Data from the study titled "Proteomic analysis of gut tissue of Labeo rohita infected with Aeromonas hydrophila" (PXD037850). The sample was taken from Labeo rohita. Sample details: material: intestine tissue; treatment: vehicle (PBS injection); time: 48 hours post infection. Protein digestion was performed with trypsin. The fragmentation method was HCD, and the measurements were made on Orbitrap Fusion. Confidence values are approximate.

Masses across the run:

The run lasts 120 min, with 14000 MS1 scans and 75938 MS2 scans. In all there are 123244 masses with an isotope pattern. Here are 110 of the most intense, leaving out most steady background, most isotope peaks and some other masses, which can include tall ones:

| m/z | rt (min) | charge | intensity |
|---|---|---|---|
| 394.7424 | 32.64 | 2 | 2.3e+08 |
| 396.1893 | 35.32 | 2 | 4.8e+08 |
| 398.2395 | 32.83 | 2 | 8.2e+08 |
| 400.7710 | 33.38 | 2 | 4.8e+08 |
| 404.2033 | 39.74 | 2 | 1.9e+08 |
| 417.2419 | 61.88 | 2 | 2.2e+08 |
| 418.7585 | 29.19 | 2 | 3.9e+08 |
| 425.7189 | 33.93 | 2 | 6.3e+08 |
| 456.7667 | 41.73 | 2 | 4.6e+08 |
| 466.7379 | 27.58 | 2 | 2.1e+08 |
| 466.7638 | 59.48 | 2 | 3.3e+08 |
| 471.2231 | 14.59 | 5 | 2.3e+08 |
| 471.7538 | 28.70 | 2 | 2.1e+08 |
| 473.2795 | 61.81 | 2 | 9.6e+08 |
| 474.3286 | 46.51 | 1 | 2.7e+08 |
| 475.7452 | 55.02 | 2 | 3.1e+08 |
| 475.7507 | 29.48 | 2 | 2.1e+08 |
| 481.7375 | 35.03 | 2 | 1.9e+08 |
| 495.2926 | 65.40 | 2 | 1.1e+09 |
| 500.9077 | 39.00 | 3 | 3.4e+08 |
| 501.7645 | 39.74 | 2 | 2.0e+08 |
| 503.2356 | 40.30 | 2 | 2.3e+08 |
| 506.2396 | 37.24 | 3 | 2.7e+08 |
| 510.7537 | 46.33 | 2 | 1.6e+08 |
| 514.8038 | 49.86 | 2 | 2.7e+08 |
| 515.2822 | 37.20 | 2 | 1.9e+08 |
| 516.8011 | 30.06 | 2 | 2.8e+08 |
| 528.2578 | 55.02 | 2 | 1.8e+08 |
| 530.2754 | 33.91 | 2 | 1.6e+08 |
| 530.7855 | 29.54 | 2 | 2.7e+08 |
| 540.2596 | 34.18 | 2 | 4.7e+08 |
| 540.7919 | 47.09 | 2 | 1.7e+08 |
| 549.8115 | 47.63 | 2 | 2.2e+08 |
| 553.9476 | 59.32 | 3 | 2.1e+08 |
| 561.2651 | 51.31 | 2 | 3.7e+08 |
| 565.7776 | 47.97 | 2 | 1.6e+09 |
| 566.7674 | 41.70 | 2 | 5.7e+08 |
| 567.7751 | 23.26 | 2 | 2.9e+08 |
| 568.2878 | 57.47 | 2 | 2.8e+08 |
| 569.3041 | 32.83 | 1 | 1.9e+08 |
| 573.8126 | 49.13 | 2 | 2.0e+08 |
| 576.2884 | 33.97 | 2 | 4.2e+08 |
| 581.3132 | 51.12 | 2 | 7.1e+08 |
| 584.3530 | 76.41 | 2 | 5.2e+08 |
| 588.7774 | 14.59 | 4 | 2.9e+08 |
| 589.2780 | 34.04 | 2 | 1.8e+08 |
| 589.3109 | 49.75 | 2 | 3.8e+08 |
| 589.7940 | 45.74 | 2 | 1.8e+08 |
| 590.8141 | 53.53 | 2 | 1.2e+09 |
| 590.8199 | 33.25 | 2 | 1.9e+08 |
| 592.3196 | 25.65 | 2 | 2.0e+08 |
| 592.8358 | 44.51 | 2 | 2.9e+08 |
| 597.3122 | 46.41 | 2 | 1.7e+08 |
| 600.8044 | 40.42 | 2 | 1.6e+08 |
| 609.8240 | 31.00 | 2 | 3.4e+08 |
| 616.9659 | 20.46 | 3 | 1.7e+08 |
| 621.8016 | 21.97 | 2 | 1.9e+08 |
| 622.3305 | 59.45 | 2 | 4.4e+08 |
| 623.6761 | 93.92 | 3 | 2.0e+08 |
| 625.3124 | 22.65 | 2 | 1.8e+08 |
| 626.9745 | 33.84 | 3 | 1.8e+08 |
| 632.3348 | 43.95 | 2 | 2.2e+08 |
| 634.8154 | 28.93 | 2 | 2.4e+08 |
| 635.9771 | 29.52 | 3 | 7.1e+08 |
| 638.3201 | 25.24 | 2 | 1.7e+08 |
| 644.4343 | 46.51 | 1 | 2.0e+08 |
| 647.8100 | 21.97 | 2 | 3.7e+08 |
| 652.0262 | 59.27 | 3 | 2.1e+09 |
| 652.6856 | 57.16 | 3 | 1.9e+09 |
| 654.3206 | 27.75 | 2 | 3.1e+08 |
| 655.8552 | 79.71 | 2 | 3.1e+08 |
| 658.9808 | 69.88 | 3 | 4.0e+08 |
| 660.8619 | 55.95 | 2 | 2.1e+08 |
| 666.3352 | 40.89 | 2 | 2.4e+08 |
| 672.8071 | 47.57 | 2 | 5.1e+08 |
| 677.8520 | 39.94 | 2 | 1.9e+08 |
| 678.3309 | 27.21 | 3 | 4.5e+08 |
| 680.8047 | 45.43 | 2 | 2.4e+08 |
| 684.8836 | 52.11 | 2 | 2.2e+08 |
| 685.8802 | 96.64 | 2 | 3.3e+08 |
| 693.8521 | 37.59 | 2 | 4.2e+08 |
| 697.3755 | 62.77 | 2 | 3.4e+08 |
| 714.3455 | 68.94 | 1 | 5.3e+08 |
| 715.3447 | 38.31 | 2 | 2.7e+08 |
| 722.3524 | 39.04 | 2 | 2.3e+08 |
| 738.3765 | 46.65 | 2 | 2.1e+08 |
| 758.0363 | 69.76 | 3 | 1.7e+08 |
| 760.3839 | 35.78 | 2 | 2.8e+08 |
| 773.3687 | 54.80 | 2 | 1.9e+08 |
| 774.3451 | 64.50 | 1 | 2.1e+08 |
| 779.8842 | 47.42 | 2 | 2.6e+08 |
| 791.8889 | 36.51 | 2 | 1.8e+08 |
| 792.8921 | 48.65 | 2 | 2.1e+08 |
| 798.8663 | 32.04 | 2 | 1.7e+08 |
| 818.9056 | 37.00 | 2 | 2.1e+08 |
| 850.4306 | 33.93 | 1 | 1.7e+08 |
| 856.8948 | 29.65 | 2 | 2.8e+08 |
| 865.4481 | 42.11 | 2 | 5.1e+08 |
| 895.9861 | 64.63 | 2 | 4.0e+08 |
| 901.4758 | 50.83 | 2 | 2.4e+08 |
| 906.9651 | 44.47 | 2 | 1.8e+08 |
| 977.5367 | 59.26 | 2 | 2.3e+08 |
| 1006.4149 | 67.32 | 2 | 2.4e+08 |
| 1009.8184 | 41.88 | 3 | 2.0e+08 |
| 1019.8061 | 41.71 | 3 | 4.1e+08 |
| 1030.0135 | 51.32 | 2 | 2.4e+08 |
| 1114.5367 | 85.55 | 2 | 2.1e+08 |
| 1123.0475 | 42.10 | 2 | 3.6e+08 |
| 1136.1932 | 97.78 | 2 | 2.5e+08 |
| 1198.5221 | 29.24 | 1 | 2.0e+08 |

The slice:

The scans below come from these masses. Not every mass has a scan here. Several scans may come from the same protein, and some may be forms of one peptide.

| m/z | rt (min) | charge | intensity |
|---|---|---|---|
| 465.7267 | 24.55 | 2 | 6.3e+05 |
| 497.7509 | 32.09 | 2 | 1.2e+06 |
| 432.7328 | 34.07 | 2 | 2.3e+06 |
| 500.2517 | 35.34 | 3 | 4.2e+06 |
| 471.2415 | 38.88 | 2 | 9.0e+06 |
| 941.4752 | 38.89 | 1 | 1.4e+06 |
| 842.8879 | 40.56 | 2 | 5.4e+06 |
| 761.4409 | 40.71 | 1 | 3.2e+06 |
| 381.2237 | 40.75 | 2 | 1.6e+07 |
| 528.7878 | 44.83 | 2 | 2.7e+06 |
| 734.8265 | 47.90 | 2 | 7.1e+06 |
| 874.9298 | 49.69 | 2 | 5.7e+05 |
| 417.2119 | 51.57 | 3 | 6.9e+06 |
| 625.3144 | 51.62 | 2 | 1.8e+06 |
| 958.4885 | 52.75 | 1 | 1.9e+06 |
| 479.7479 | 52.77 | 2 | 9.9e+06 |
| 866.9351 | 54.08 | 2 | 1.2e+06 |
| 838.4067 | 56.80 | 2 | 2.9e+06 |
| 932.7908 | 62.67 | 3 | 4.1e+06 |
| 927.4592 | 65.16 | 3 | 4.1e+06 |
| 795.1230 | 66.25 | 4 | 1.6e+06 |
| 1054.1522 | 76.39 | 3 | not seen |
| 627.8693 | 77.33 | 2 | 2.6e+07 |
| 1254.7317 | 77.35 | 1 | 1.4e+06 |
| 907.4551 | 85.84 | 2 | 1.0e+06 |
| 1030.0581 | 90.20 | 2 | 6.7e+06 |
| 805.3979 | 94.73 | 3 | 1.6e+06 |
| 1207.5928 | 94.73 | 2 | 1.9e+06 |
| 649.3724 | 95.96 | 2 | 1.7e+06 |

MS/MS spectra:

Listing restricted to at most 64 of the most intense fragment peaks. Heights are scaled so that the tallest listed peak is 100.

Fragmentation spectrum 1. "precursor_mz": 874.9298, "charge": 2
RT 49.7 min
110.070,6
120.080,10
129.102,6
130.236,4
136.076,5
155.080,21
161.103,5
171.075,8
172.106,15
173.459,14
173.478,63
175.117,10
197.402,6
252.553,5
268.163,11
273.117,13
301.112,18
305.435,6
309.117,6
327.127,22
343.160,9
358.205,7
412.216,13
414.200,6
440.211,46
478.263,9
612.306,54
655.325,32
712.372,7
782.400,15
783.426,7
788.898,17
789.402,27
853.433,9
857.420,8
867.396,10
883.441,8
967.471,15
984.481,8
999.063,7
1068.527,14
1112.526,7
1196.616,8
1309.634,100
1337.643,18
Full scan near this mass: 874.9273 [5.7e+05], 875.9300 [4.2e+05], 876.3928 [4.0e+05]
Potential peptides:
#1 GDPGLP(ox)GATNAGLP(ox)GPP(ox)GR, probability 0.35
#2 something else, probability 0.65
Source protein: Collagen alpha-6(IV) chain-like isoform X1 (ROHU_004516, A0A498NL83), if the peptide is right
Fragment assignments: 155.080 -> int. PG; 171.075 -> int. P(ox)G; 175.117 -> y1; 268.163 -> int. PGL; 309.117 -> b4-H2O; 327.127 -> b4; 343.160 -> int. P(ox)GAT; 412.216 -> a5; 440.211 -> b5; 612.306 -> y6; 655.325 -> y14++; 782.400 -> y8; 788.898 -> y17++; 789.402 -> y17++ iso1; 853.433 -> y9; 967.471 -> y10; 1068.527 -> y11; 1196.616 -> y13; 1309.634 -> y14

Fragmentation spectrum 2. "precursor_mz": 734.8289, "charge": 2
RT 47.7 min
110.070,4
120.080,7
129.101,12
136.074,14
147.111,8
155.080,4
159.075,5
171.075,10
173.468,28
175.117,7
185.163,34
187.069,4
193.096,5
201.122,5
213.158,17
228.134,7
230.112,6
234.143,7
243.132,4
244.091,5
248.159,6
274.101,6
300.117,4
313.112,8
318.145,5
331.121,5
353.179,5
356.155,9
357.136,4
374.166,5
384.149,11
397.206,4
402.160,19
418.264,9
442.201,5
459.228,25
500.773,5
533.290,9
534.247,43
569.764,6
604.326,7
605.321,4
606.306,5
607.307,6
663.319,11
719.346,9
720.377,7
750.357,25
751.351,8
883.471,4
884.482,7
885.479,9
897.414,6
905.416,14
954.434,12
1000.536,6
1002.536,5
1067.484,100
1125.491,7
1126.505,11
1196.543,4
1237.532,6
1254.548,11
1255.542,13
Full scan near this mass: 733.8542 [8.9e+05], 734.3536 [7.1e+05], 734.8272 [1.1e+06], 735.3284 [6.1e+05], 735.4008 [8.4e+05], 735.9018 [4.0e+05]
Potential peptides:
#1 GDTGAP(ox)GFSGFP(ox)GNR, probability 0.75
#2 something else, probability 0.25
Source protein: Collagen alpha-6(IV) chain-like isoform X1 (ROHU_004516, A0A498NL83), if the peptide is right
Fragment assignments: 120.080 -> imm(F); 159.075 -> int. TG; 171.075 -> int. P(ox)G; 175.117 -> y1; 230.112 -> int. TGA; 274.101 -> b3; 313.112 -> b4-H2O; 318.145 -> int. P(ox)GF; 331.121 -> b4; 374.166 -> a5; 384.149 -> b5-H2O; 402.160 -> b5; 442.201 -> y4-NH3; 459.228 -> y4; 534.247 -> y10++; 569.764 -> y11++; 606.306 -> y5; 663.319 -> y6; 750.357 -> y7; 897.414 -> y8; 954.434 -> y9; 1067.484 -> y10

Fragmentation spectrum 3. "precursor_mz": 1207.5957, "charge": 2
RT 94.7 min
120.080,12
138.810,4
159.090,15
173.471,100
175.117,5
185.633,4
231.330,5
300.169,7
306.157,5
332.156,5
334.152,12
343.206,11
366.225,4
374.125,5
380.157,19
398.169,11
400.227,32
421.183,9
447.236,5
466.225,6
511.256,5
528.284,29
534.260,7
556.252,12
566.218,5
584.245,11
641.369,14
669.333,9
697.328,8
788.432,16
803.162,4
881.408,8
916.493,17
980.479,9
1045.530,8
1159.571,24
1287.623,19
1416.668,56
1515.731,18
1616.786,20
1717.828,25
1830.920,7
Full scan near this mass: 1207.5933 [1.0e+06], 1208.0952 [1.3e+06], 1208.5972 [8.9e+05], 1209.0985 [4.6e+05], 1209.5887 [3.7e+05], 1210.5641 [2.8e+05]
Potential peptides:
#1 YSFWLTTVEQNEQFIQGPAR, probability 0.99
Source protein: Collagen alpha-6(IV) chain-like isoform X1 (ROHU_004516, A0A498NL83)
Fragment assignments: 120.080 -> imm(F); 159.090 -> imm(W); 175.117 -> y1; 300.169 -> int. WL; 306.157 -> int. FW-CO; 334.152 -> int. FW; 343.206 -> y3; 380.157 -> b3-H2O; 398.169 -> b3; 400.227 -> y4; 421.183 -> int. SFW; 447.236 -> int. FWL; 511.256 -> y5-NH3; 528.284 -> y5; 556.252 -> a4; 584.245 -> b4; 641.369 -> y6; 669.333 -> a5; 697.328 -> b5; 788.432 -> y7; 881.408 -> b7-H2O; 916.493 -> y8; 980.479 -> b8-H2O; 1045.530 -> y9; 1159.571 -> y10; 1287.623 -> y11; 1416.668 -> y12; 1515.731 -> y13; 1616.786 -> y14; 1717.828 -> y15; 1830.920 -> y16

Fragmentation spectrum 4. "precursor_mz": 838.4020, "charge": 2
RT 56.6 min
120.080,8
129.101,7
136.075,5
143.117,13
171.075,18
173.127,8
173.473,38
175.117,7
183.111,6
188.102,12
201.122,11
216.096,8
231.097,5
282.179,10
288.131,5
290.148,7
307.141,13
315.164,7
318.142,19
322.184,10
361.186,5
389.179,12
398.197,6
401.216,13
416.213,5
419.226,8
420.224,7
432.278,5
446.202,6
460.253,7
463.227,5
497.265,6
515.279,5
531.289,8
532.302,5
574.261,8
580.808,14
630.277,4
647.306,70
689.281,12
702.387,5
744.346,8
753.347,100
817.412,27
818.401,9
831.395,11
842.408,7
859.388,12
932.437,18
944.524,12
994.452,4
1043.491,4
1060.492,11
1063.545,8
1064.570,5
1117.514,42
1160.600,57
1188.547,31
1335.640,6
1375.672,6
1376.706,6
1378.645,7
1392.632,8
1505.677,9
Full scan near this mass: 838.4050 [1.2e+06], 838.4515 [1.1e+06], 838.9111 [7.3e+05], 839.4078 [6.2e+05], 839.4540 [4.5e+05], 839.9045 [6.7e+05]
Potential peptides:
#1 GLP(ox)GFAGQDGLP(ox)GGTGSR, probability 0.75
#2 something else, probability 0.25
Source protein: Collagen alpha-6(IV) chain-like isoform X1 (ROHU_004516, A0A498NL83), if the peptide is right
Fragment assignments: 120.080 -> imm(F); 143.117 -> a2; 171.075 -> int. P(ox)G; 175.117 -> y1; 216.096 -> int. GGT; 318.142 -> int. P(ox)GF; 389.179 -> int. P(ox)GFA; 446.202 -> int. P(ox)GFAG; 574.261 -> int. P(ox)GFAGQ; 630.277 -> y7-NH3; 647.306 -> y7; 744.346 -> y16-H2O++; 753.347 -> y16++; 817.412 -> y9; 831.395 -> a9; 859.388 -> b9; 932.437 -> y10; 1060.492 -> y11; 1117.514 -> y12; 1188.547 -> y13; 1392.632 -> y15; 1505.677 -> y16

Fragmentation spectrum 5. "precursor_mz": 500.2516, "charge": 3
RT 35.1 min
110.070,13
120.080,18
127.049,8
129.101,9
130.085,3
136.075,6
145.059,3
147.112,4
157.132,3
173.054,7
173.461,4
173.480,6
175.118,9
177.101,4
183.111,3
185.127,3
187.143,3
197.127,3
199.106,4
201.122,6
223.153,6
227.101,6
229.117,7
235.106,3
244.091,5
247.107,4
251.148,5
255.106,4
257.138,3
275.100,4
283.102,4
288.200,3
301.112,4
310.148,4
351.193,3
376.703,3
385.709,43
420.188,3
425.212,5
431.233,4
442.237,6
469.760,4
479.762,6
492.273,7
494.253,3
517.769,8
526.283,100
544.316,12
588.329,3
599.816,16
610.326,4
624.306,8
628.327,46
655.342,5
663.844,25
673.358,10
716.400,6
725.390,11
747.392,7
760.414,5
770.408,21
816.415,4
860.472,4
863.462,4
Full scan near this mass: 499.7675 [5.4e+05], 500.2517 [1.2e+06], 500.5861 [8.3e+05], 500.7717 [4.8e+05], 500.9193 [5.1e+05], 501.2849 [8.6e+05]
Potential peptides:
#1 GDAGFP(ox)GRP(ox)GIP(ox)GPR, probability 0.70
#2 something else, probability 0.30
Source protein: Collagen alpha-6(IV) chain-like isoform X1 (ROHU_004516, A0A498NL83), if the peptide is right
Fragment assignments: 120.080 -> imm(F); 145.059 -> a2; 173.054 -> b2; 175.118 -> y1; 244.091 -> b3; 283.102 -> b4-H2O; 301.112 -> b4; 425.212 -> y4-NH3; 442.237 -> y4; 469.760 -> y9++; 517.769 -> y10-NH3++; 526.283 -> y10++; 599.816 -> y11++; 610.326 -> int. P(ox)GRP(ox)GI; 628.327 -> y12++; 663.844 -> y13++; 725.390 -> y7

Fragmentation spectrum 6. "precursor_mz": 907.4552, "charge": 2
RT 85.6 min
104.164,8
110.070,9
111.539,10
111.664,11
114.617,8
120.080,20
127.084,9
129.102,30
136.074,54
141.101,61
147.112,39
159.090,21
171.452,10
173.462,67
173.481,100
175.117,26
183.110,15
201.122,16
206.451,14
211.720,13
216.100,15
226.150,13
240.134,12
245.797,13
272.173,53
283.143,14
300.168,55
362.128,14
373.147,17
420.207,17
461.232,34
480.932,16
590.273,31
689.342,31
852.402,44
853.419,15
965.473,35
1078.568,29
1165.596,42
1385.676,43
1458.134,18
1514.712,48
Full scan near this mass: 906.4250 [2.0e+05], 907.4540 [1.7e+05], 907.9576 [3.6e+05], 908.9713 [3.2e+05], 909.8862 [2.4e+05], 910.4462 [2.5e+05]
Potential peptides:
#1 LWEGYSLLYVEGQEK, probability 0.99
Source protein: Collagen alpha-6(IV) chain-like isoform X1 (ROHU_004516, A0A498NL83)
Fragment assignments: 129.102 -> y1-H2O; 136.074 -> imm(Y); 147.112 -> y1; 159.090 -> imm(W); 183.110 -> int. SL-H2O; 201.122 -> int. SL; 272.173 -> a2; 300.168 -> b2; 373.147 -> int. WEG; 461.232 -> y4; 590.273 -> y5; 689.342 -> y6; 852.402 -> y7; 1078.568 -> y9; 1165.596 -> y10; 1385.676 -> y12; 1514.712 -> y13

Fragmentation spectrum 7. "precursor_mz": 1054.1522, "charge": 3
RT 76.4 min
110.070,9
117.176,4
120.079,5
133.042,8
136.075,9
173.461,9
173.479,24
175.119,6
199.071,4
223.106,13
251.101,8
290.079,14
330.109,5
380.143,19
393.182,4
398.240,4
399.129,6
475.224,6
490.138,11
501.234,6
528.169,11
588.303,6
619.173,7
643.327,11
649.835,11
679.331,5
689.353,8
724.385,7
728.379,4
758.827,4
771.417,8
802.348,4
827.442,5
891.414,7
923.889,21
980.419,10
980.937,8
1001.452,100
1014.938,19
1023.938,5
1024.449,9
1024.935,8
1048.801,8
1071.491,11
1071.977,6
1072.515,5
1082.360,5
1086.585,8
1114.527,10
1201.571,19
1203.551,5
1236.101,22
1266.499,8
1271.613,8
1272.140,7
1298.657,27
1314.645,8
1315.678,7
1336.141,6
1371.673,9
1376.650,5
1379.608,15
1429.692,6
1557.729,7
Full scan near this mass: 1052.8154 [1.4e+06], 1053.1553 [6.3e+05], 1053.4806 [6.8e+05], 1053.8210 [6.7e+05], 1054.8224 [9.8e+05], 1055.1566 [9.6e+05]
Potential peptides:
#1 C(pyrocam)SVC(cam)EAPSHAIAIHSQDLSIPTC(cam)PQGWR, probability 0.70
#2 something else, probability 0.30
Source protein: Collagen alpha-6(IV) chain-like isoform X1 (ROHU_004516, A0A498NL83), if the peptide is right
Fragment assignments: 110.070 -> imm(H); 133.042 -> imm(C(cam)); 175.119 -> y1; 290.079 -> int. C(cam)E; 330.109 -> b3; 393.182 -> int. APSH; 490.138 -> b4; 501.234 -> y8++; 619.173 -> b5; 643.327 -> y5; 758.827 -> b14++; 802.348 -> b15++; 891.414 -> y15++; 923.889 -> b17++; 980.419 -> b18++; 1001.452 -> y8; 1014.938 -> b19-H2O++; 1023.938 -> b19++; 1024.449 -> b19++ iso1; 1071.491 -> b20-H2O++; 1071.977 -> b20-NH3++; 1114.527 -> y9; 1201.571 -> y10; 1236.101 -> y22++; 1266.499 -> b12; 1271.613 -> y23++; 1314.645 -> y11; 1336.141 -> y24++; 1379.608 -> b13; 1429.692 -> y12; 1557.729 -> y13

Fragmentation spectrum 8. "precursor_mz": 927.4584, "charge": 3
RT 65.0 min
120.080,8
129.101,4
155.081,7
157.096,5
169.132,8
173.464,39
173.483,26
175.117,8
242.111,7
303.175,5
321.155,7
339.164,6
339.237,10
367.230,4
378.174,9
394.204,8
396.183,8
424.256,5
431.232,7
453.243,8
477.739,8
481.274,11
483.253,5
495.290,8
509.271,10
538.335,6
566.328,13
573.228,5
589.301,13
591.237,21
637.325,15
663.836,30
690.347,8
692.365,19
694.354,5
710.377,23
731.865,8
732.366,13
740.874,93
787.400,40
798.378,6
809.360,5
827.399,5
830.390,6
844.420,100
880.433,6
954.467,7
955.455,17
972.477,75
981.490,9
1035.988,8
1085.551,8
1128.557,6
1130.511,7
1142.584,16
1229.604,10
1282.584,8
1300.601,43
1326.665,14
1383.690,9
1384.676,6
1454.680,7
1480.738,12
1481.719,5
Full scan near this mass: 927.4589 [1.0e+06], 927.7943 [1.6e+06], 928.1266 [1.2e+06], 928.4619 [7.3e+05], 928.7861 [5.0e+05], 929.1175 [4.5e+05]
Potential peptides:
#1 LGPVGAAGSP(ox)GTFGDPGPSGIQGPTGTQGAR, probability 0.70
#2 something else, probability 0.30
Source protein: Collagen alpha-6(IV) chain-like isoform X1 (ROHU_004516, A0A498NL83), if the peptide is right
Fragment assignments: 120.080 -> imm(F); 129.101 -> int. VG-CO; 155.081 -> int. GP; 157.096 -> int. VG; 175.117 -> y1; 242.111 -> int. GPS; 303.175 -> y3; 339.164 -> int. PGPS; 339.237 -> a4; 367.230 -> b4; 394.204 -> y8++; 396.183 -> int. PGPSG; 424.256 -> b5; 431.232 -> y4; 453.243 -> int. PVGAAG; 477.739 -> y10-H2O++; 483.253 -> int. PSGIQ; 495.290 -> b6; 509.271 -> int. PGPSGI; 566.328 -> b7; 589.301 -> y6; 591.237 -> int. P(ox)GTFGD; 663.836 -> y14++; 690.347 -> y7; 692.365 -> b9-H2O; 710.377 -> b9; 731.865 -> y16-H2O++; 732.366 -> y16-NH3++; 740.874 -> y16++; 787.400 -> y8; 798.378 -> y17++; 827.399 -> y9-NH3; 844.420 -> y9; 954.467 -> y10-H2O; 955.455 -> y10-NH3; 972.477 -> y10; 981.490 -> b12; 1035.988 -> y22++; 1085.551 -> y11; 1128.557 -> b13; 1142.584 -> y12; 1229.604 -> y13; 1282.584 -> b15-H2O; 1300.601 -> b15; 1326.665 -> y14; 1383.690 -> y15; 1454.680 -> b17; 1480.738 -> y16

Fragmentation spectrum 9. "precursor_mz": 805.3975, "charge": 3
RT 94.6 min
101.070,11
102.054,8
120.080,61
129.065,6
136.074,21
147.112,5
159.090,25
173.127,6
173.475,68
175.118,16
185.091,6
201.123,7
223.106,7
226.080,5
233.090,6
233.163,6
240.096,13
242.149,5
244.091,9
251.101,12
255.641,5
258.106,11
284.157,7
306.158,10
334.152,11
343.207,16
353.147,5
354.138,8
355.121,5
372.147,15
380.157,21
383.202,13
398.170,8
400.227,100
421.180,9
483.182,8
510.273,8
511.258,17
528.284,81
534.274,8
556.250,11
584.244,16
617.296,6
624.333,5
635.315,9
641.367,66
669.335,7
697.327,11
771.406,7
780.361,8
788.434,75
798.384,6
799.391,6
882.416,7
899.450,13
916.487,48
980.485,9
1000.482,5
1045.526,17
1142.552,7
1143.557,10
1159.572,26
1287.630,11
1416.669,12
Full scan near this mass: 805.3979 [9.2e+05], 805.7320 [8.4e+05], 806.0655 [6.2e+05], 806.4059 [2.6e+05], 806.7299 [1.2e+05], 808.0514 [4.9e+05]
The same neutral mass as scan 3, at another charge and at about the same time. Shared peaks include scan 3's y5, y6, y7, y8, y9, y10, y11 and y12.
Potential peptides:
#1 YSFWLTTVEQNEQFIQGPAR, probability 0.99
Source protein: Collagen alpha-6(IV) chain-like isoform X1 (ROHU_004516, A0A498NL83)
Fragment assignments: 101.070 -> imm(Q); 102.054 -> imm(E); 120.080 -> imm(F); 136.074 -> imm(Y); 159.090 -> imm(W); 173.127 -> int. TV-CO; 175.118 -> y1; 201.123 -> int. TV; 223.106 -> a2; 226.080 -> int. NE-H2O; 233.090 -> b2-H2O; 240.096 -> int. EQ-H2O; 242.149 -> int. IQ; 244.091 -> int. NE; 251.101 -> b2; 258.106 -> int. EQ; 306.158 -> int. FW-CO; 334.152 -> int. FW; 343.207 -> y3; 354.138 -> int. EQN-H2O; 372.147 -> int. EQN; 380.157 -> b3-H2O; 383.202 -> y4-NH3; 398.170 -> b3; 400.227 -> y4; 421.180 -> int. SFW; 511.258 -> y5-NH3; 528.284 -> y5; 556.250 -> a4; 584.244 -> b4; 624.333 -> y6-NH3; 635.315 -> y11-H2O++; 641.367 -> y6; 669.335 -> a5; 697.327 -> b5; 771.406 -> y7-NH3; 780.361 -> b6-H2O; 788.434 -> y7; 798.384 -> b6; 799.391 -> precursor-H2O+++; 916.487 -> y8; 980.485 -> b8-H2O; 1000.482 -> y17-NH3++; 1045.526 -> y9; 1142.552 -> y10-NH3; 1143.557 -> y10-NH3 iso1; 1159.572 -> y10; 1287.630 -> y11; 1416.669 -> y12

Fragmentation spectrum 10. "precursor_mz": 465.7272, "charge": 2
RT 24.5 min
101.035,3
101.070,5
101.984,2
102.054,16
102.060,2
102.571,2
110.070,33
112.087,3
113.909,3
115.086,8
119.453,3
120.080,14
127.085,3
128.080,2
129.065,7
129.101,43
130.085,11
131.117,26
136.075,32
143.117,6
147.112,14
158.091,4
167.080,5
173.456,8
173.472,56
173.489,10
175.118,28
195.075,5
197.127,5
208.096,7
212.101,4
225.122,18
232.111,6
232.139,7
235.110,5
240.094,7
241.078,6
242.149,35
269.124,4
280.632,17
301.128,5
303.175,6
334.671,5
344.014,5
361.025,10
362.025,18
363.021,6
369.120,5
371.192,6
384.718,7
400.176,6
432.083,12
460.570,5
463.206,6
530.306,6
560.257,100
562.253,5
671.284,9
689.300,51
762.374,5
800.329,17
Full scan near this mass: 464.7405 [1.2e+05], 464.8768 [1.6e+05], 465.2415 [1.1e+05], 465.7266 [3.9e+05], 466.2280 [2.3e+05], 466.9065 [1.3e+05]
Potential peptides:
#1 LQEPC(cam)AGR, probability 0.99
Source protein: Collagen alpha-6(IV) chain-like isoform X1 (ROHU_004516, A0A498NL83)
Fragment assignments: 101.070 -> imm(Q); 102.054 -> imm(E); 112.087 -> imm(R-NH3); 129.065 -> int. AG; 158.091 -> y1-NH3; 175.118 -> y1; 225.122 -> b2-NH3; 232.139 -> y2; 242.149 -> b2; 280.632 -> y5++; 303.175 -> y3; 371.192 -> b3; 400.176 -> y7-H2O++; 463.206 -> y4; 560.257 -> y5; 671.284 -> y6-H2O; 689.300 -> y6; 800.329 -> y7-NH3

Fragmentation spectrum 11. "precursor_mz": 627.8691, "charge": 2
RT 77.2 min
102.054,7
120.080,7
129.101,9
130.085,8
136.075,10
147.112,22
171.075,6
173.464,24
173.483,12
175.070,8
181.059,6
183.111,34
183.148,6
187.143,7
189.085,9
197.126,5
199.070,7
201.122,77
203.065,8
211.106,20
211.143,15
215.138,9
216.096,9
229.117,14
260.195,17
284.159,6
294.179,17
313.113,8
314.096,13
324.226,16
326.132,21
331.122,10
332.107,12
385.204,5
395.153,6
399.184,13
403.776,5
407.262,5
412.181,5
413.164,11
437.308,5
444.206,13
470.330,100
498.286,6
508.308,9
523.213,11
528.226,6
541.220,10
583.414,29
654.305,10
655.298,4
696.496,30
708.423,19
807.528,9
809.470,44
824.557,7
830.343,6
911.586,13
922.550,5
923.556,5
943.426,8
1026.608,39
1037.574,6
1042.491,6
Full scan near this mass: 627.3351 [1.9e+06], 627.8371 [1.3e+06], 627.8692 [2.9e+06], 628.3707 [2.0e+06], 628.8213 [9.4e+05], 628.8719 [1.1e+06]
Potential peptides:
#1 EVDSQLLPLIK, probability 0.99
Source protein: Large ribosomal subunit protein eL6 (ROHU_016959, A0A498NHY4)
Fragment assignments: 102.054 -> a1; 129.101 -> y1-H2O; 130.085 -> y1-NH3; 147.112 -> y1; 175.070 -> int. DS-CO; 183.148 -> int. LP-CO; 201.122 -> a2; 203.065 -> int. DS; 211.106 -> b2-H2O; 211.143 -> int. LP; 216.096 -> int. SQ; 229.117 -> b2; 260.195 -> y2; 313.113 -> int. DSQ-H2O; 324.226 -> int. LLP; 326.132 -> b3-H2O; 331.122 -> int. DSQ; 413.164 -> b4-H2O; 437.308 -> int. LLPL; 444.206 -> int. DSQL; 470.330 -> y4; 541.220 -> b5-H2O; 583.414 -> y5; 654.305 -> b6-H2O; 696.496 -> y6; 807.528 -> y7-NH3; 824.557 -> y7; 911.586 -> y8; 1026.608 -> y9
Likely co-fragmented peptide: ESDITSLTIFK, charge 2, m/z 627.34; its peaks: 294.179 -> y2; 332.107 -> b3; 407.262 -> y3; 508.308 -> y4; 708.423 -> y6; 809.470 -> y7; 922.550 -> y8; 1037.574 -> y9

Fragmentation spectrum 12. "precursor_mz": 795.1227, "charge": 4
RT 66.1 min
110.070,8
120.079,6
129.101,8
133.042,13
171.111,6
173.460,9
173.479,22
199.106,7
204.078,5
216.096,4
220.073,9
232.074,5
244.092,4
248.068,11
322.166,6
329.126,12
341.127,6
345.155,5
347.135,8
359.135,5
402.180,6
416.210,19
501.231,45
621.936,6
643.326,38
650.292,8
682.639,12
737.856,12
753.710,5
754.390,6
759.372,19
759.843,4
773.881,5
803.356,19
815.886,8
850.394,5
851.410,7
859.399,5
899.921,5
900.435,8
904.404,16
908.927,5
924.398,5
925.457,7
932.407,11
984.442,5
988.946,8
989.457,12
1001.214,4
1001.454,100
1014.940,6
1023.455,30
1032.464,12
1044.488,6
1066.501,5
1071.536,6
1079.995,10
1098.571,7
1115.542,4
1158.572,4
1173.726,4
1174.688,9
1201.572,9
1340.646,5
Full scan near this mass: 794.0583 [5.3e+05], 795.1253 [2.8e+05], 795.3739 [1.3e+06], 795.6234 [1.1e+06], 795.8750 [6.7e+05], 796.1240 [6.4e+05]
Potential peptides:
#1 C(cam)SVC(cam)EAPSHAIAIHSQDLSIPTC(cam)PQGWR, probability 0.90
Source protein: Collagen alpha-6(IV) chain-like isoform X1 (ROHU_004516, A0A498NL83)
Fragment assignments: 110.070 -> imm(H); 133.042 -> a1; 171.111 -> int. PT-CO; 199.106 -> int. PT; 216.096 -> int. SQ; 220.073 -> a2; 244.092 -> int. QD; 248.068 -> b2; 322.166 -> y5++; 329.126 -> b3-H2O; 341.127 -> int. PTC(cam)-H2O; 347.135 -> b3; 359.135 -> int. PTC(cam); 402.180 -> y6++; 501.231 -> y8++; 621.936 -> b17+++; 643.326 -> y5; 803.356 -> y6; 904.404 -> y7; 932.407 -> b17++; 988.946 -> b18++; 1001.454 -> y8; 1023.455 -> b19-H2O++; 1032.464 -> b19++; 1079.995 -> b20-H2O++; 1201.572 -> y10

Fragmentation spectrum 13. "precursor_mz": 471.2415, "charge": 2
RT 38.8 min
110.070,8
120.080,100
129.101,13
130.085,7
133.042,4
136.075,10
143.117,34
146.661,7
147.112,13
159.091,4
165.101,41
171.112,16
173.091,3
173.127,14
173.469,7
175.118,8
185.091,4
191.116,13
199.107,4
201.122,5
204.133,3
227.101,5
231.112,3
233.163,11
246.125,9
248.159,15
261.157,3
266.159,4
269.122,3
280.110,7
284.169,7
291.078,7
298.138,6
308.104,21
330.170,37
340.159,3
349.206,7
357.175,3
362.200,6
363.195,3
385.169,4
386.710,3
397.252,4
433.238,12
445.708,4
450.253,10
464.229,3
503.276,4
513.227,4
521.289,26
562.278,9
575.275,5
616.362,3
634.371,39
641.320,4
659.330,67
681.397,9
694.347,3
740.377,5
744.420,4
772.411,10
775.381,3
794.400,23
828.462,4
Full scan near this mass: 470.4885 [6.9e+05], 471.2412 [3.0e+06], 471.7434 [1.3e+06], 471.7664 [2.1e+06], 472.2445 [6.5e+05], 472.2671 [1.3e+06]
Potential peptides:
#1 FC(cam)IATTTK, probability 0.99
Source protein: Large ribosomal subunit protein eL6 (ROHU_016959, A0A498NHY4)
Fragment assignments: 120.080 -> imm(F); 129.101 -> y1-H2O; 130.085 -> y1-NH3; 133.042 -> imm(C(cam)); 147.112 -> y1; 248.159 -> y2; 280.110 -> a2; 308.104 -> b2; 349.206 -> y3; 450.253 -> y4; 503.276 -> y5-H2O; 521.289 -> y5; 616.362 -> y6-H2O; 634.371 -> y6; 794.400 -> y7
Likely co-fragmented peptide: GILPEASQK, charge 2, m/z 471.77; its peaks: 171.112 -> b2; 362.200 -> y3; 433.238 -> y4; 562.278 -> y5; 659.330 -> y6; 772.411 -> y7

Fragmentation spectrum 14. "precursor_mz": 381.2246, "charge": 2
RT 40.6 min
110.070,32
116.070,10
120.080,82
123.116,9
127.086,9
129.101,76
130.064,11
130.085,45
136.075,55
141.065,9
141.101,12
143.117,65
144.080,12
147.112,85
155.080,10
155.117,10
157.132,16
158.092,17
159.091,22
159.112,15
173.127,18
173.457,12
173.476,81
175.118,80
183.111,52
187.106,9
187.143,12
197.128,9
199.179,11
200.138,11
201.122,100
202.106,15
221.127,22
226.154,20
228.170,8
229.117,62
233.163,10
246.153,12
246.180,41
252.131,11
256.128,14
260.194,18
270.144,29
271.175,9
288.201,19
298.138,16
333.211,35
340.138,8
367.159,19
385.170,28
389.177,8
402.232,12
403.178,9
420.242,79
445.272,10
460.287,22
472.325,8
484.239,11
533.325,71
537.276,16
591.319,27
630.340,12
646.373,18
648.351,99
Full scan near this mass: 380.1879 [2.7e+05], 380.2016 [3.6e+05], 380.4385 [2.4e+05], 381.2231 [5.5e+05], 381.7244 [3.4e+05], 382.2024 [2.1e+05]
Potential peptides:
#1 LDISSVK, probability 0.90
#2 LDLSSVK, probability 0.05
Source protein: Large ribosomal subunit protein eL6 (ROHU_016959, A0A498NHY4)
Fragment assignments (best match): 129.101 -> y1-H2O; 130.085 -> y1-NH3; 147.112 -> y1; 201.122 -> a2; 228.170 -> y2-H2O; 229.117 -> b2; 246.180 -> y2; 333.211 -> y3; 402.232 -> y4-H2O; 403.178 -> int. DISS; 420.242 -> y4; 533.325 -> y5; 630.340 -> y6-H2O; 648.351 -> y6

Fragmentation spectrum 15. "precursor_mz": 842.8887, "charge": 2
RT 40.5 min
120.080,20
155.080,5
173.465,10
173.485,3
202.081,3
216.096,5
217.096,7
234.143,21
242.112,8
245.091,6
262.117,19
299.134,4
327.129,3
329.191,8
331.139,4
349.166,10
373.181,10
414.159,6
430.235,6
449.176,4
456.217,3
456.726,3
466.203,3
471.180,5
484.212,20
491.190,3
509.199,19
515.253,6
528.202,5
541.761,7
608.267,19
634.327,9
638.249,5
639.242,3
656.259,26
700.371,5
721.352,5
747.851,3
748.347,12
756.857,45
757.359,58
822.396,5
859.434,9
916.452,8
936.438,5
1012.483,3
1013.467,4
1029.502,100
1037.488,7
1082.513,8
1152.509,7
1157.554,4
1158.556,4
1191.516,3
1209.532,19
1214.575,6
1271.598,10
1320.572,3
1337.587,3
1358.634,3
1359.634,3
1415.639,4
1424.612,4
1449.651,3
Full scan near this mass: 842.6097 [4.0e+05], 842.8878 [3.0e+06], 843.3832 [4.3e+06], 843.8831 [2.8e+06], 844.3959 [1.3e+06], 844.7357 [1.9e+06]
Potential peptides:
#1 GDPGSGGQP(ox)GPQGFTGPR, probability 0.90
Source protein: Collagen alpha-6(IV) chain-like isoform X1 (ROHU_004516, A0A498NL83)
Fragment assignments: 120.080 -> imm(F); 155.080 -> int. PG; 202.081 -> int. GSG; 242.112 -> a3; 299.134 -> a4; 327.129 -> b4; 329.191 -> y3; 414.159 -> b5; 430.235 -> y4; 471.180 -> b6; 484.212 -> int. PGSGGQ; 515.253 -> y10++; 528.202 -> b7; 634.327 -> y6; 638.249 -> b8-H2O; 639.242 -> b8-NH3; 656.259 -> b8; 747.851 -> y16-H2O++; 748.347 -> y16-NH3++; 756.857 -> y16++; 757.359 -> y16++ iso1; 859.434 -> y8; 916.452 -> y9; 1012.483 -> y10-NH3; 1029.502 -> y10; 1157.554 -> y11; 1158.556 -> y11 iso1; 1214.575 -> y12; 1271.598 -> y13; 1358.634 -> y14; 1359.634 -> y14 iso1; 1415.639 -> y15

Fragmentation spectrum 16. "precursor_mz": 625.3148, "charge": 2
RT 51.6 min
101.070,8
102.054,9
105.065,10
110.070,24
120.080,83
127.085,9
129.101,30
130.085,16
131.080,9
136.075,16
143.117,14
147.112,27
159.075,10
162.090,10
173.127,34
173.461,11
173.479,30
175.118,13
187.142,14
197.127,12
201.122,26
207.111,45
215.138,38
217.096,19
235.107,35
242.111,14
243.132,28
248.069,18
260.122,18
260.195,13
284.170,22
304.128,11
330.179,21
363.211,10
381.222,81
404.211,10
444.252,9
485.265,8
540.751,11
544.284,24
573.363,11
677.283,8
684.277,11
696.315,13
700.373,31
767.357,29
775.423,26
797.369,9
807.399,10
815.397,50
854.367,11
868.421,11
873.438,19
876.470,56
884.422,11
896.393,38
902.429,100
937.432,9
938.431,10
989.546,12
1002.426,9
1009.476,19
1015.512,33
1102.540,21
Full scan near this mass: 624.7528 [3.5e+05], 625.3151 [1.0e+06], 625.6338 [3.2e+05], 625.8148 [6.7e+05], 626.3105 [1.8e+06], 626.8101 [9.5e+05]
Potential peptides:
#1 FSLSN(deam)GVYPHK, probability 0.99
Source protein: Large ribosomal subunit protein eL6 (ROHU_016959, A0A498NHY4)
Fragment assignments: 110.070 -> imm(H); 120.080 -> imm(F); 129.101 -> y1-H2O; 130.085 -> y1-NH3; 136.075 -> imm(Y); 147.112 -> y1; 173.127 -> int. SL-CO; 201.122 -> int. SL; 207.111 -> a2; 217.096 -> b2-H2O; 235.107 -> b2; 284.170 -> y2; 330.179 -> b3-H2O; 363.211 -> y3-H2O; 381.222 -> y3; 544.284 -> y4; 700.373 -> y6; 815.397 -> y7; 884.422 -> y8-H2O; 902.429 -> y8; 1015.512 -> y9; 1102.540 -> y10

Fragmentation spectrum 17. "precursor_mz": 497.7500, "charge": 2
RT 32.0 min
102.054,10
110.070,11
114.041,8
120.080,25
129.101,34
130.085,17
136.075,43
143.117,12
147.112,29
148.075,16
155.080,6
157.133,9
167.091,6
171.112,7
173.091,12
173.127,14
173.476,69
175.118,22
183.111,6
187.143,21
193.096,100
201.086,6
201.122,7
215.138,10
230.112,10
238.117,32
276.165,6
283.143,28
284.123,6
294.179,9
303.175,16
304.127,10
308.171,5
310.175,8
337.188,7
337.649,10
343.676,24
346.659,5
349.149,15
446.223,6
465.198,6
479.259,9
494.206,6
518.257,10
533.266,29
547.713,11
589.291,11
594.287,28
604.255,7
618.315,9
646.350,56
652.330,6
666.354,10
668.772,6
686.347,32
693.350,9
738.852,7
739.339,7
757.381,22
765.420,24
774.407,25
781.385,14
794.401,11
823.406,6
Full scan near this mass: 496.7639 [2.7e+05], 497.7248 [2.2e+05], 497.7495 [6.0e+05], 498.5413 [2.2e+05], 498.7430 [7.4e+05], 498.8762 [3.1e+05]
Potential peptides:
#1 (cam)-YQLTEQR, probability 0.90
Source protein: Large ribosomal subunit protein eL6 (ROHU_016959, A0A498NHY4)
Fragment assignments: 102.054 -> imm(E); 136.075 -> imm(Y); 175.118 -> y1; 193.096 -> a1; 303.175 -> y2; 349.149 -> b2; 533.266 -> y4; 646.350 -> y5; 757.381 -> y6-NH3; 774.407 -> y6

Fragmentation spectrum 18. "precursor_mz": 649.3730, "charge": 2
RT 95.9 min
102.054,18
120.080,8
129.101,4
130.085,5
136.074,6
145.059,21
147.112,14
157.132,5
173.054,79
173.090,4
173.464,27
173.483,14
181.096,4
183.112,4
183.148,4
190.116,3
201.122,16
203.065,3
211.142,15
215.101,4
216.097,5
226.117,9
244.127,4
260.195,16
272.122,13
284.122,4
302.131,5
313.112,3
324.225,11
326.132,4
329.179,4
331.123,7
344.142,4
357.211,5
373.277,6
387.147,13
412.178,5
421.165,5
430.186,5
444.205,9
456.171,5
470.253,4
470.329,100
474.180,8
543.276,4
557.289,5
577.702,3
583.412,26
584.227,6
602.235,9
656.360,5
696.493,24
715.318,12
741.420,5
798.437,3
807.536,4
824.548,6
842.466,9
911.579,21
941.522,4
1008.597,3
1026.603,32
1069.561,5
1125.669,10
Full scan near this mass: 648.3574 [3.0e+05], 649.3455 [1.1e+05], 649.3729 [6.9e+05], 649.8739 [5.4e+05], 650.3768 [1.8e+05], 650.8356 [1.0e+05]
Against scan 11, this peptide measures about 43.01 Da heavier. Recurring here: that scan's y1, y2, y4, y5, y6, y7, y8 and y9. Moved by the same mass: that scan's b2 to 272.122.
Potential peptides:
#1 (carb)-EVDSQLLPLIK, probability 0.90
Source protein: Large ribosomal subunit protein eL6 (ROHU_016959, A0A498NHY4)
Fragment assignments: 102.054 -> imm(E); 129.101 -> y1-H2O; 130.085 -> y1-NH3; 145.059 -> a1; 147.112 -> y1; 173.054 -> b1; 183.148 -> int. LP-CO; 203.065 -> int. DS; 211.142 -> int. LP; 215.101 -> int. VD; 216.097 -> int. SQ; 244.127 -> a2; 260.195 -> y2; 272.122 -> b2; 284.122 -> int. VDS-H2O; 302.131 -> int. VDS; 313.112 -> int. DSQ-H2O; 324.225 -> int. LLP; 329.179 -> int. SQL; 331.123 -> int. DSQ; 373.277 -> y3; 387.147 -> b3; 430.186 -> int. VDSQ; 444.205 -> int. DSQL; 456.171 -> b4-H2O; 470.329 -> y4; 474.180 -> b4; 583.412 -> y5; 584.227 -> b5-H2O; 602.235 -> b5; 696.493 -> y6; 715.318 -> b6; 807.536 -> y7-NH3; 824.548 -> y7; 911.579 -> y8; 1008.597 -> y9-H2O; 1026.603 -> y9; 1125.669 -> y10

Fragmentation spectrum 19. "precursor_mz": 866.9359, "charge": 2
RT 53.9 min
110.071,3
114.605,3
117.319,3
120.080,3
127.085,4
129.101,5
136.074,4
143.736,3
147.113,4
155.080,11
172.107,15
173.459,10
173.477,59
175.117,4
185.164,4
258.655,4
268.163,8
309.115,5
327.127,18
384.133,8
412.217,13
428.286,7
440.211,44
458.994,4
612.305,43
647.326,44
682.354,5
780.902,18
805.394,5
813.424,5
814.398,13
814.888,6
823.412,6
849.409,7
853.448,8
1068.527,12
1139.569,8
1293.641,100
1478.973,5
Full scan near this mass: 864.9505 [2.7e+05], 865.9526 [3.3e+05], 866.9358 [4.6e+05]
Potential peptides:
#1 GDPGLPGATNAGLP(ox)GPP(ox)GR, probability 0.35
#2 something else, probability 0.65
Source protein: Collagen alpha-6(IV) chain-like isoform X1 (ROHU_004516, A0A498NL83), if the peptide is right
Fragment assignments: 127.085 -> int. PG-CO; 155.080 -> int. PG; 175.117 -> y1; 268.163 -> int. PGL; 309.115 -> b4-H2O; 327.127 -> b4; 412.217 -> a5; 440.211 -> b5; 612.305 -> y6; 647.326 -> y14++; 780.902 -> y17++; 853.448 -> y9; 1068.527 -> y11; 1139.569 -> y12; 1293.641 -> y14

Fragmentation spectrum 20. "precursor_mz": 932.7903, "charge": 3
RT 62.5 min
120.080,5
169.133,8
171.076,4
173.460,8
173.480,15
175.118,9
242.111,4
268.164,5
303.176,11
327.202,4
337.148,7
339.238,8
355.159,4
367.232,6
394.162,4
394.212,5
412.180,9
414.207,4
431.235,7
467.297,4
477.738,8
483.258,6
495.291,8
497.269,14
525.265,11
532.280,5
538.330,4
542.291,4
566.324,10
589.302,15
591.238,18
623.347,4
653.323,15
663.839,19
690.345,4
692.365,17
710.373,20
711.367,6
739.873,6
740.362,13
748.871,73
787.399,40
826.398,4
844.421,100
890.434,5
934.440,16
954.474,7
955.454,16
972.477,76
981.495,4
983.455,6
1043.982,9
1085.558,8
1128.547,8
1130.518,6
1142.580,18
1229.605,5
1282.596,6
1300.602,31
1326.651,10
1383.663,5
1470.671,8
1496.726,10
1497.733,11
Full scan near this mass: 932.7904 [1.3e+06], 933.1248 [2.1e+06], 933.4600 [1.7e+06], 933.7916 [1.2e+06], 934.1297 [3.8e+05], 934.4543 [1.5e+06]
Potential peptides:
#1 LGPVGAAGSP(ox)GTFGDP(ox)GPSGIQGPTGTQGAR, probability 0.70
#2 something else, probability 0.30
Source protein: Collagen alpha-6(IV) chain-like isoform X1 (ROHU_004516, A0A498NL83), if the peptide is right
Fragment assignments: 120.080 -> imm(F); 171.076 -> int. P(ox)G; 175.118 -> y1; 242.111 -> int. GPS; 268.164 -> b3; 303.176 -> y3; 339.238 -> a4; 355.159 -> int. P(ox)GPS; 367.232 -> b4; 394.212 -> y8++; 412.180 -> int. P(ox)GPSG; 414.207 -> y4-NH3; 431.235 -> y4; 467.297 -> a6; 477.738 -> y10-H2O++; 495.291 -> b6; 525.265 -> int. P(ox)GPSGI; 532.280 -> y5; 538.330 -> a7; 566.324 -> b7; 589.302 -> y6; 591.238 -> int. P(ox)GTFGD; 623.347 -> b8; 663.839 -> y14++; 690.345 -> y7; 692.365 -> b9-H2O; 710.373 -> b9; 739.873 -> y16-H2O++; 740.362 -> y16-NH3++; 748.871 -> y16++; 787.399 -> y8; 826.398 -> y9-H2O; 844.421 -> y9; 954.474 -> y10-H2O; 955.454 -> y10-NH3; 972.477 -> y10; 981.495 -> b12; 1043.982 -> y22++; 1085.558 -> y11; 1128.547 -> b13; 1142.580 -> y12; 1229.605 -> y13; 1282.596 -> b15-H2O; 1300.602 -> b15; 1326.651 -> y14; 1383.663 -> y15; 1470.671 -> b17; 1496.726 -> y16; 1497.733 -> y16 iso1

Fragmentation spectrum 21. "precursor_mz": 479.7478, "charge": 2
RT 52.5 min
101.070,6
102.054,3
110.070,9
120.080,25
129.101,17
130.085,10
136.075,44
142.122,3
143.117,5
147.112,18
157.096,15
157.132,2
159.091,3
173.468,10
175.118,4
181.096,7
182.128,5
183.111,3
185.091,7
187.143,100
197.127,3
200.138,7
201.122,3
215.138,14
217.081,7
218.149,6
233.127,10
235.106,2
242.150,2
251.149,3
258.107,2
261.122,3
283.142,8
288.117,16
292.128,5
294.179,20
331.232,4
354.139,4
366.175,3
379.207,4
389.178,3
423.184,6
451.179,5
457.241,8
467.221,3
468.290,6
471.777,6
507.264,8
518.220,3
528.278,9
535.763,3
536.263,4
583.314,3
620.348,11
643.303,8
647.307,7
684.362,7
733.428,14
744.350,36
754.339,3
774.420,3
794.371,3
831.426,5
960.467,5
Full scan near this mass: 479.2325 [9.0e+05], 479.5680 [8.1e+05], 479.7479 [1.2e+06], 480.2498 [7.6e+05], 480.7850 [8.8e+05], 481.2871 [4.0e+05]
Potential peptides:
#1 TLTDAYFK, probability 0.99
Source protein: Large ribosomal subunit protein eL6 (ROHU_016959, A0A498NHY4)
Fragment assignments: 120.080 -> imm(F); 129.101 -> y1-H2O; 130.085 -> y1-NH3; 136.075 -> imm(Y); 147.112 -> y1; 187.143 -> a2; 197.127 -> b2-H2O; 215.138 -> b2; 217.081 -> int. TD; 235.106 -> int. AY; 288.117 -> int. TDA; 294.179 -> y2; 451.179 -> int. TDAY; 457.241 -> y3; 528.278 -> y4; 643.303 -> y5; 744.350 -> y6; 794.371 -> b7-H2O

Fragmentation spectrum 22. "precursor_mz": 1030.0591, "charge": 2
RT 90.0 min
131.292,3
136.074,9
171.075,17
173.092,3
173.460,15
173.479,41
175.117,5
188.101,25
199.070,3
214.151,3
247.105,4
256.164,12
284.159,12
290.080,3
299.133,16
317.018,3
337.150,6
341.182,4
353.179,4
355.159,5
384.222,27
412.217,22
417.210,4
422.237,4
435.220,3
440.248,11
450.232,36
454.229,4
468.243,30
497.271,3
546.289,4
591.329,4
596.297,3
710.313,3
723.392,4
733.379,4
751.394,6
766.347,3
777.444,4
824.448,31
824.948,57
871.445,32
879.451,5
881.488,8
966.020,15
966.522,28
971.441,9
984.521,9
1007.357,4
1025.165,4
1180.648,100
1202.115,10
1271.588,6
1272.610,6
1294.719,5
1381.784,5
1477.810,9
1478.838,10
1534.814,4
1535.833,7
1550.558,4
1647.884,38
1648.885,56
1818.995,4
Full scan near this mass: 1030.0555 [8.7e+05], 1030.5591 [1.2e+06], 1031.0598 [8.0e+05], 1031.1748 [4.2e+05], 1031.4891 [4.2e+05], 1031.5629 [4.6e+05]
Potential peptides:
#1 GAP(ox)GLP(ox)GPSLPVLPVEELER, probability 0.40
#2 something else, probability 0.60
Source protein: Collagen alpha-6(IV) chain-like isoform X1 (ROHU_004516, A0A498NL83), if the peptide is right
Fragment assignments: 175.117 -> y1; 284.159 -> int. P(ox)GL; 299.133 -> b4; 341.182 -> int. GLP(ox)G; 355.159 -> int. P(ox)GPS; 384.222 -> a5; 412.217 -> b5; 454.229 -> int. P(ox)GLP(ox)G; 468.243 -> int. P(ox)GPSL; 546.289 -> y4; 824.448 -> y15++; 824.948 -> y15++ iso1; 871.445 -> y7; 879.451 -> b10; 966.020 -> y18++; 966.522 -> y8-H2O; 984.521 -> y8; 1180.648 -> y10; 1477.810 -> y13; 1647.884 -> y15; 1648.885 -> y15 iso1

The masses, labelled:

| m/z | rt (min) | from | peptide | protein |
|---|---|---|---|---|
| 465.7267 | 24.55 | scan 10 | LQEPC(cam)AGR | Collagen alpha-6(IV) chain-like isoform X1 (A0A498NL83) |
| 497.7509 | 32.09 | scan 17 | (cam)-YQLTEQR | Large ribosomal subunit protein eL6 (A0A498NHY4) |
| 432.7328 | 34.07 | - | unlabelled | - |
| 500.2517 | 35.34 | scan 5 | GDAGFP(ox)GRP(ox)GIP(ox)GPR (uncertain) | Collagen alpha-6(IV) chain-like isoform X1 (A0A498NL83), if the peptide is right |
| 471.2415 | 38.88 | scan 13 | FC(cam)IATTTK | Large ribosomal subunit protein eL6 (A0A498NHY4) |
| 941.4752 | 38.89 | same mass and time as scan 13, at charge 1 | FC(cam)IATTTK | Large ribosomal subunit protein eL6 (A0A498NHY4) |
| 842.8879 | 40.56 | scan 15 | GDPGSGGQP(ox)GPQGFTGPR | Collagen alpha-6(IV) chain-like isoform X1 (A0A498NL83) |
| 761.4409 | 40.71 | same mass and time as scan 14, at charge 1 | LDISSVK | Large ribosomal subunit protein eL6 (A0A498NHY4) |
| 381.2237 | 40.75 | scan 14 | LDISSVK | Large ribosomal subunit protein eL6 (A0A498NHY4) |
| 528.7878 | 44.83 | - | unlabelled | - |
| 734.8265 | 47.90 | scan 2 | GDTGAP(ox)GFSGFP(ox)GNR (uncertain) | Collagen alpha-6(IV) chain-like isoform X1 (A0A498NL83), if the peptide is right |
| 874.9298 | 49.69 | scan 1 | GDPGLP(ox)GATNAGLP(ox)GPP(ox)GR (only a guess) | Collagen alpha-6(IV) chain-like isoform X1 (A0A498NL83), if the peptide is right |
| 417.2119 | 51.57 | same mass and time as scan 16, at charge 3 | FSLSN(deam)GVYPHK | Large ribosomal subunit protein eL6 (A0A498NHY4) |
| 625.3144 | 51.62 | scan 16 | FSLSN(deam)GVYPHK | Large ribosomal subunit protein eL6 (A0A498NHY4) |
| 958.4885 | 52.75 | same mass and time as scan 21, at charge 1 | TLTDAYFK | Large ribosomal subunit protein eL6 (A0A498NHY4) |
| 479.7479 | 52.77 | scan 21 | TLTDAYFK | Large ribosomal subunit protein eL6 (A0A498NHY4) |
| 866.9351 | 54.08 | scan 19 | GDPGLPGATNAGLP(ox)GPP(ox)GR (only a guess) | Collagen alpha-6(IV) chain-like isoform X1 (A0A498NL83), if the peptide is right |
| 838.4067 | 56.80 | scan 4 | GLP(ox)GFAGQDGLP(ox)GGTGSR (uncertain) | Collagen alpha-6(IV) chain-like isoform X1 (A0A498NL83), if the peptide is right |
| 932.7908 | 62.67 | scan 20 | LGPVGAAGSP(ox)GTFGDP(ox)GPSGIQGPTGTQGAR (uncertain) | Collagen alpha-6(IV) chain-like isoform X1 (A0A498NL83), if the peptide is right |
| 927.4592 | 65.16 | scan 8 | LGPVGAAGSP(ox)GTFGDPGPSGIQGPTGTQGAR (uncertain) | Collagen alpha-6(IV) chain-like isoform X1 (A0A498NL83), if the peptide is right |
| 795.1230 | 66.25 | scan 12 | C(cam)SVC(cam)EAPSHAIAIHSQDLSIPTC(cam)PQGWR | Collagen alpha-6(IV) chain-like isoform X1 (A0A498NL83) |
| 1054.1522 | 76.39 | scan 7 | C(pyrocam)SVC(cam)EAPSHAIAIHSQDLSIPTC(cam)PQGWR (uncertain) | Collagen alpha-6(IV) chain-like isoform X1 (A0A498NL83), if the peptide is right |
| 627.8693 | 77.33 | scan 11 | EVDSQLLPLIK | Large ribosomal subunit protein eL6 (A0A498NHY4) |
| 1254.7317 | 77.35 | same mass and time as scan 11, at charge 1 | EVDSQLLPLIK | Large ribosomal subunit protein eL6 (A0A498NHY4) |
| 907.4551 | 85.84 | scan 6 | LWEGYSLLYVEGQEK | Collagen alpha-6(IV) chain-like isoform X1 (A0A498NL83) |
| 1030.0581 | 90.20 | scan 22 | GAP(ox)GLP(ox)GPSLPVLPVEELER (only a guess) | Collagen alpha-6(IV) chain-like isoform X1 (A0A498NL83), if the peptide is right |
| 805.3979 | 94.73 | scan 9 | YSFWLTTVEQNEQFIQGPAR | Collagen alpha-6(IV) chain-like isoform X1 (A0A498NL83) |
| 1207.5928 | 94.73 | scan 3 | YSFWLTTVEQNEQFIQGPAR | Collagen alpha-6(IV) chain-like isoform X1 (A0A498NL83) |
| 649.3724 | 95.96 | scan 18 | (carb)-EVDSQLLPLIK | Large ribosomal subunit protein eL6 (A0A498NHY4) |

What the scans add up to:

- Scans 3, 6, 9, 10, 12 and 15: 5 peptides of Collagen alpha-6(IV) chain-like isoform X1 (ROHU_004516, A0A498NL83). These scans cover residues 7-14, 694-711, 1456-1470, 1535-1562 and 1617-1636 of its 1658 residues. Scans 1, 2, 4, 5, 7, 8, 19, 20 and 22 may belong here too.
- Scans 11, 13, 14, 16, 17, 18 and 21: 6 peptides of Large ribosomal subunit protein eL6 (ROHU_016959, A0A498NHY4). These scans cover residues 554-568, 572-579, 601-607, 613-623 and 636-646 of its 649 residues.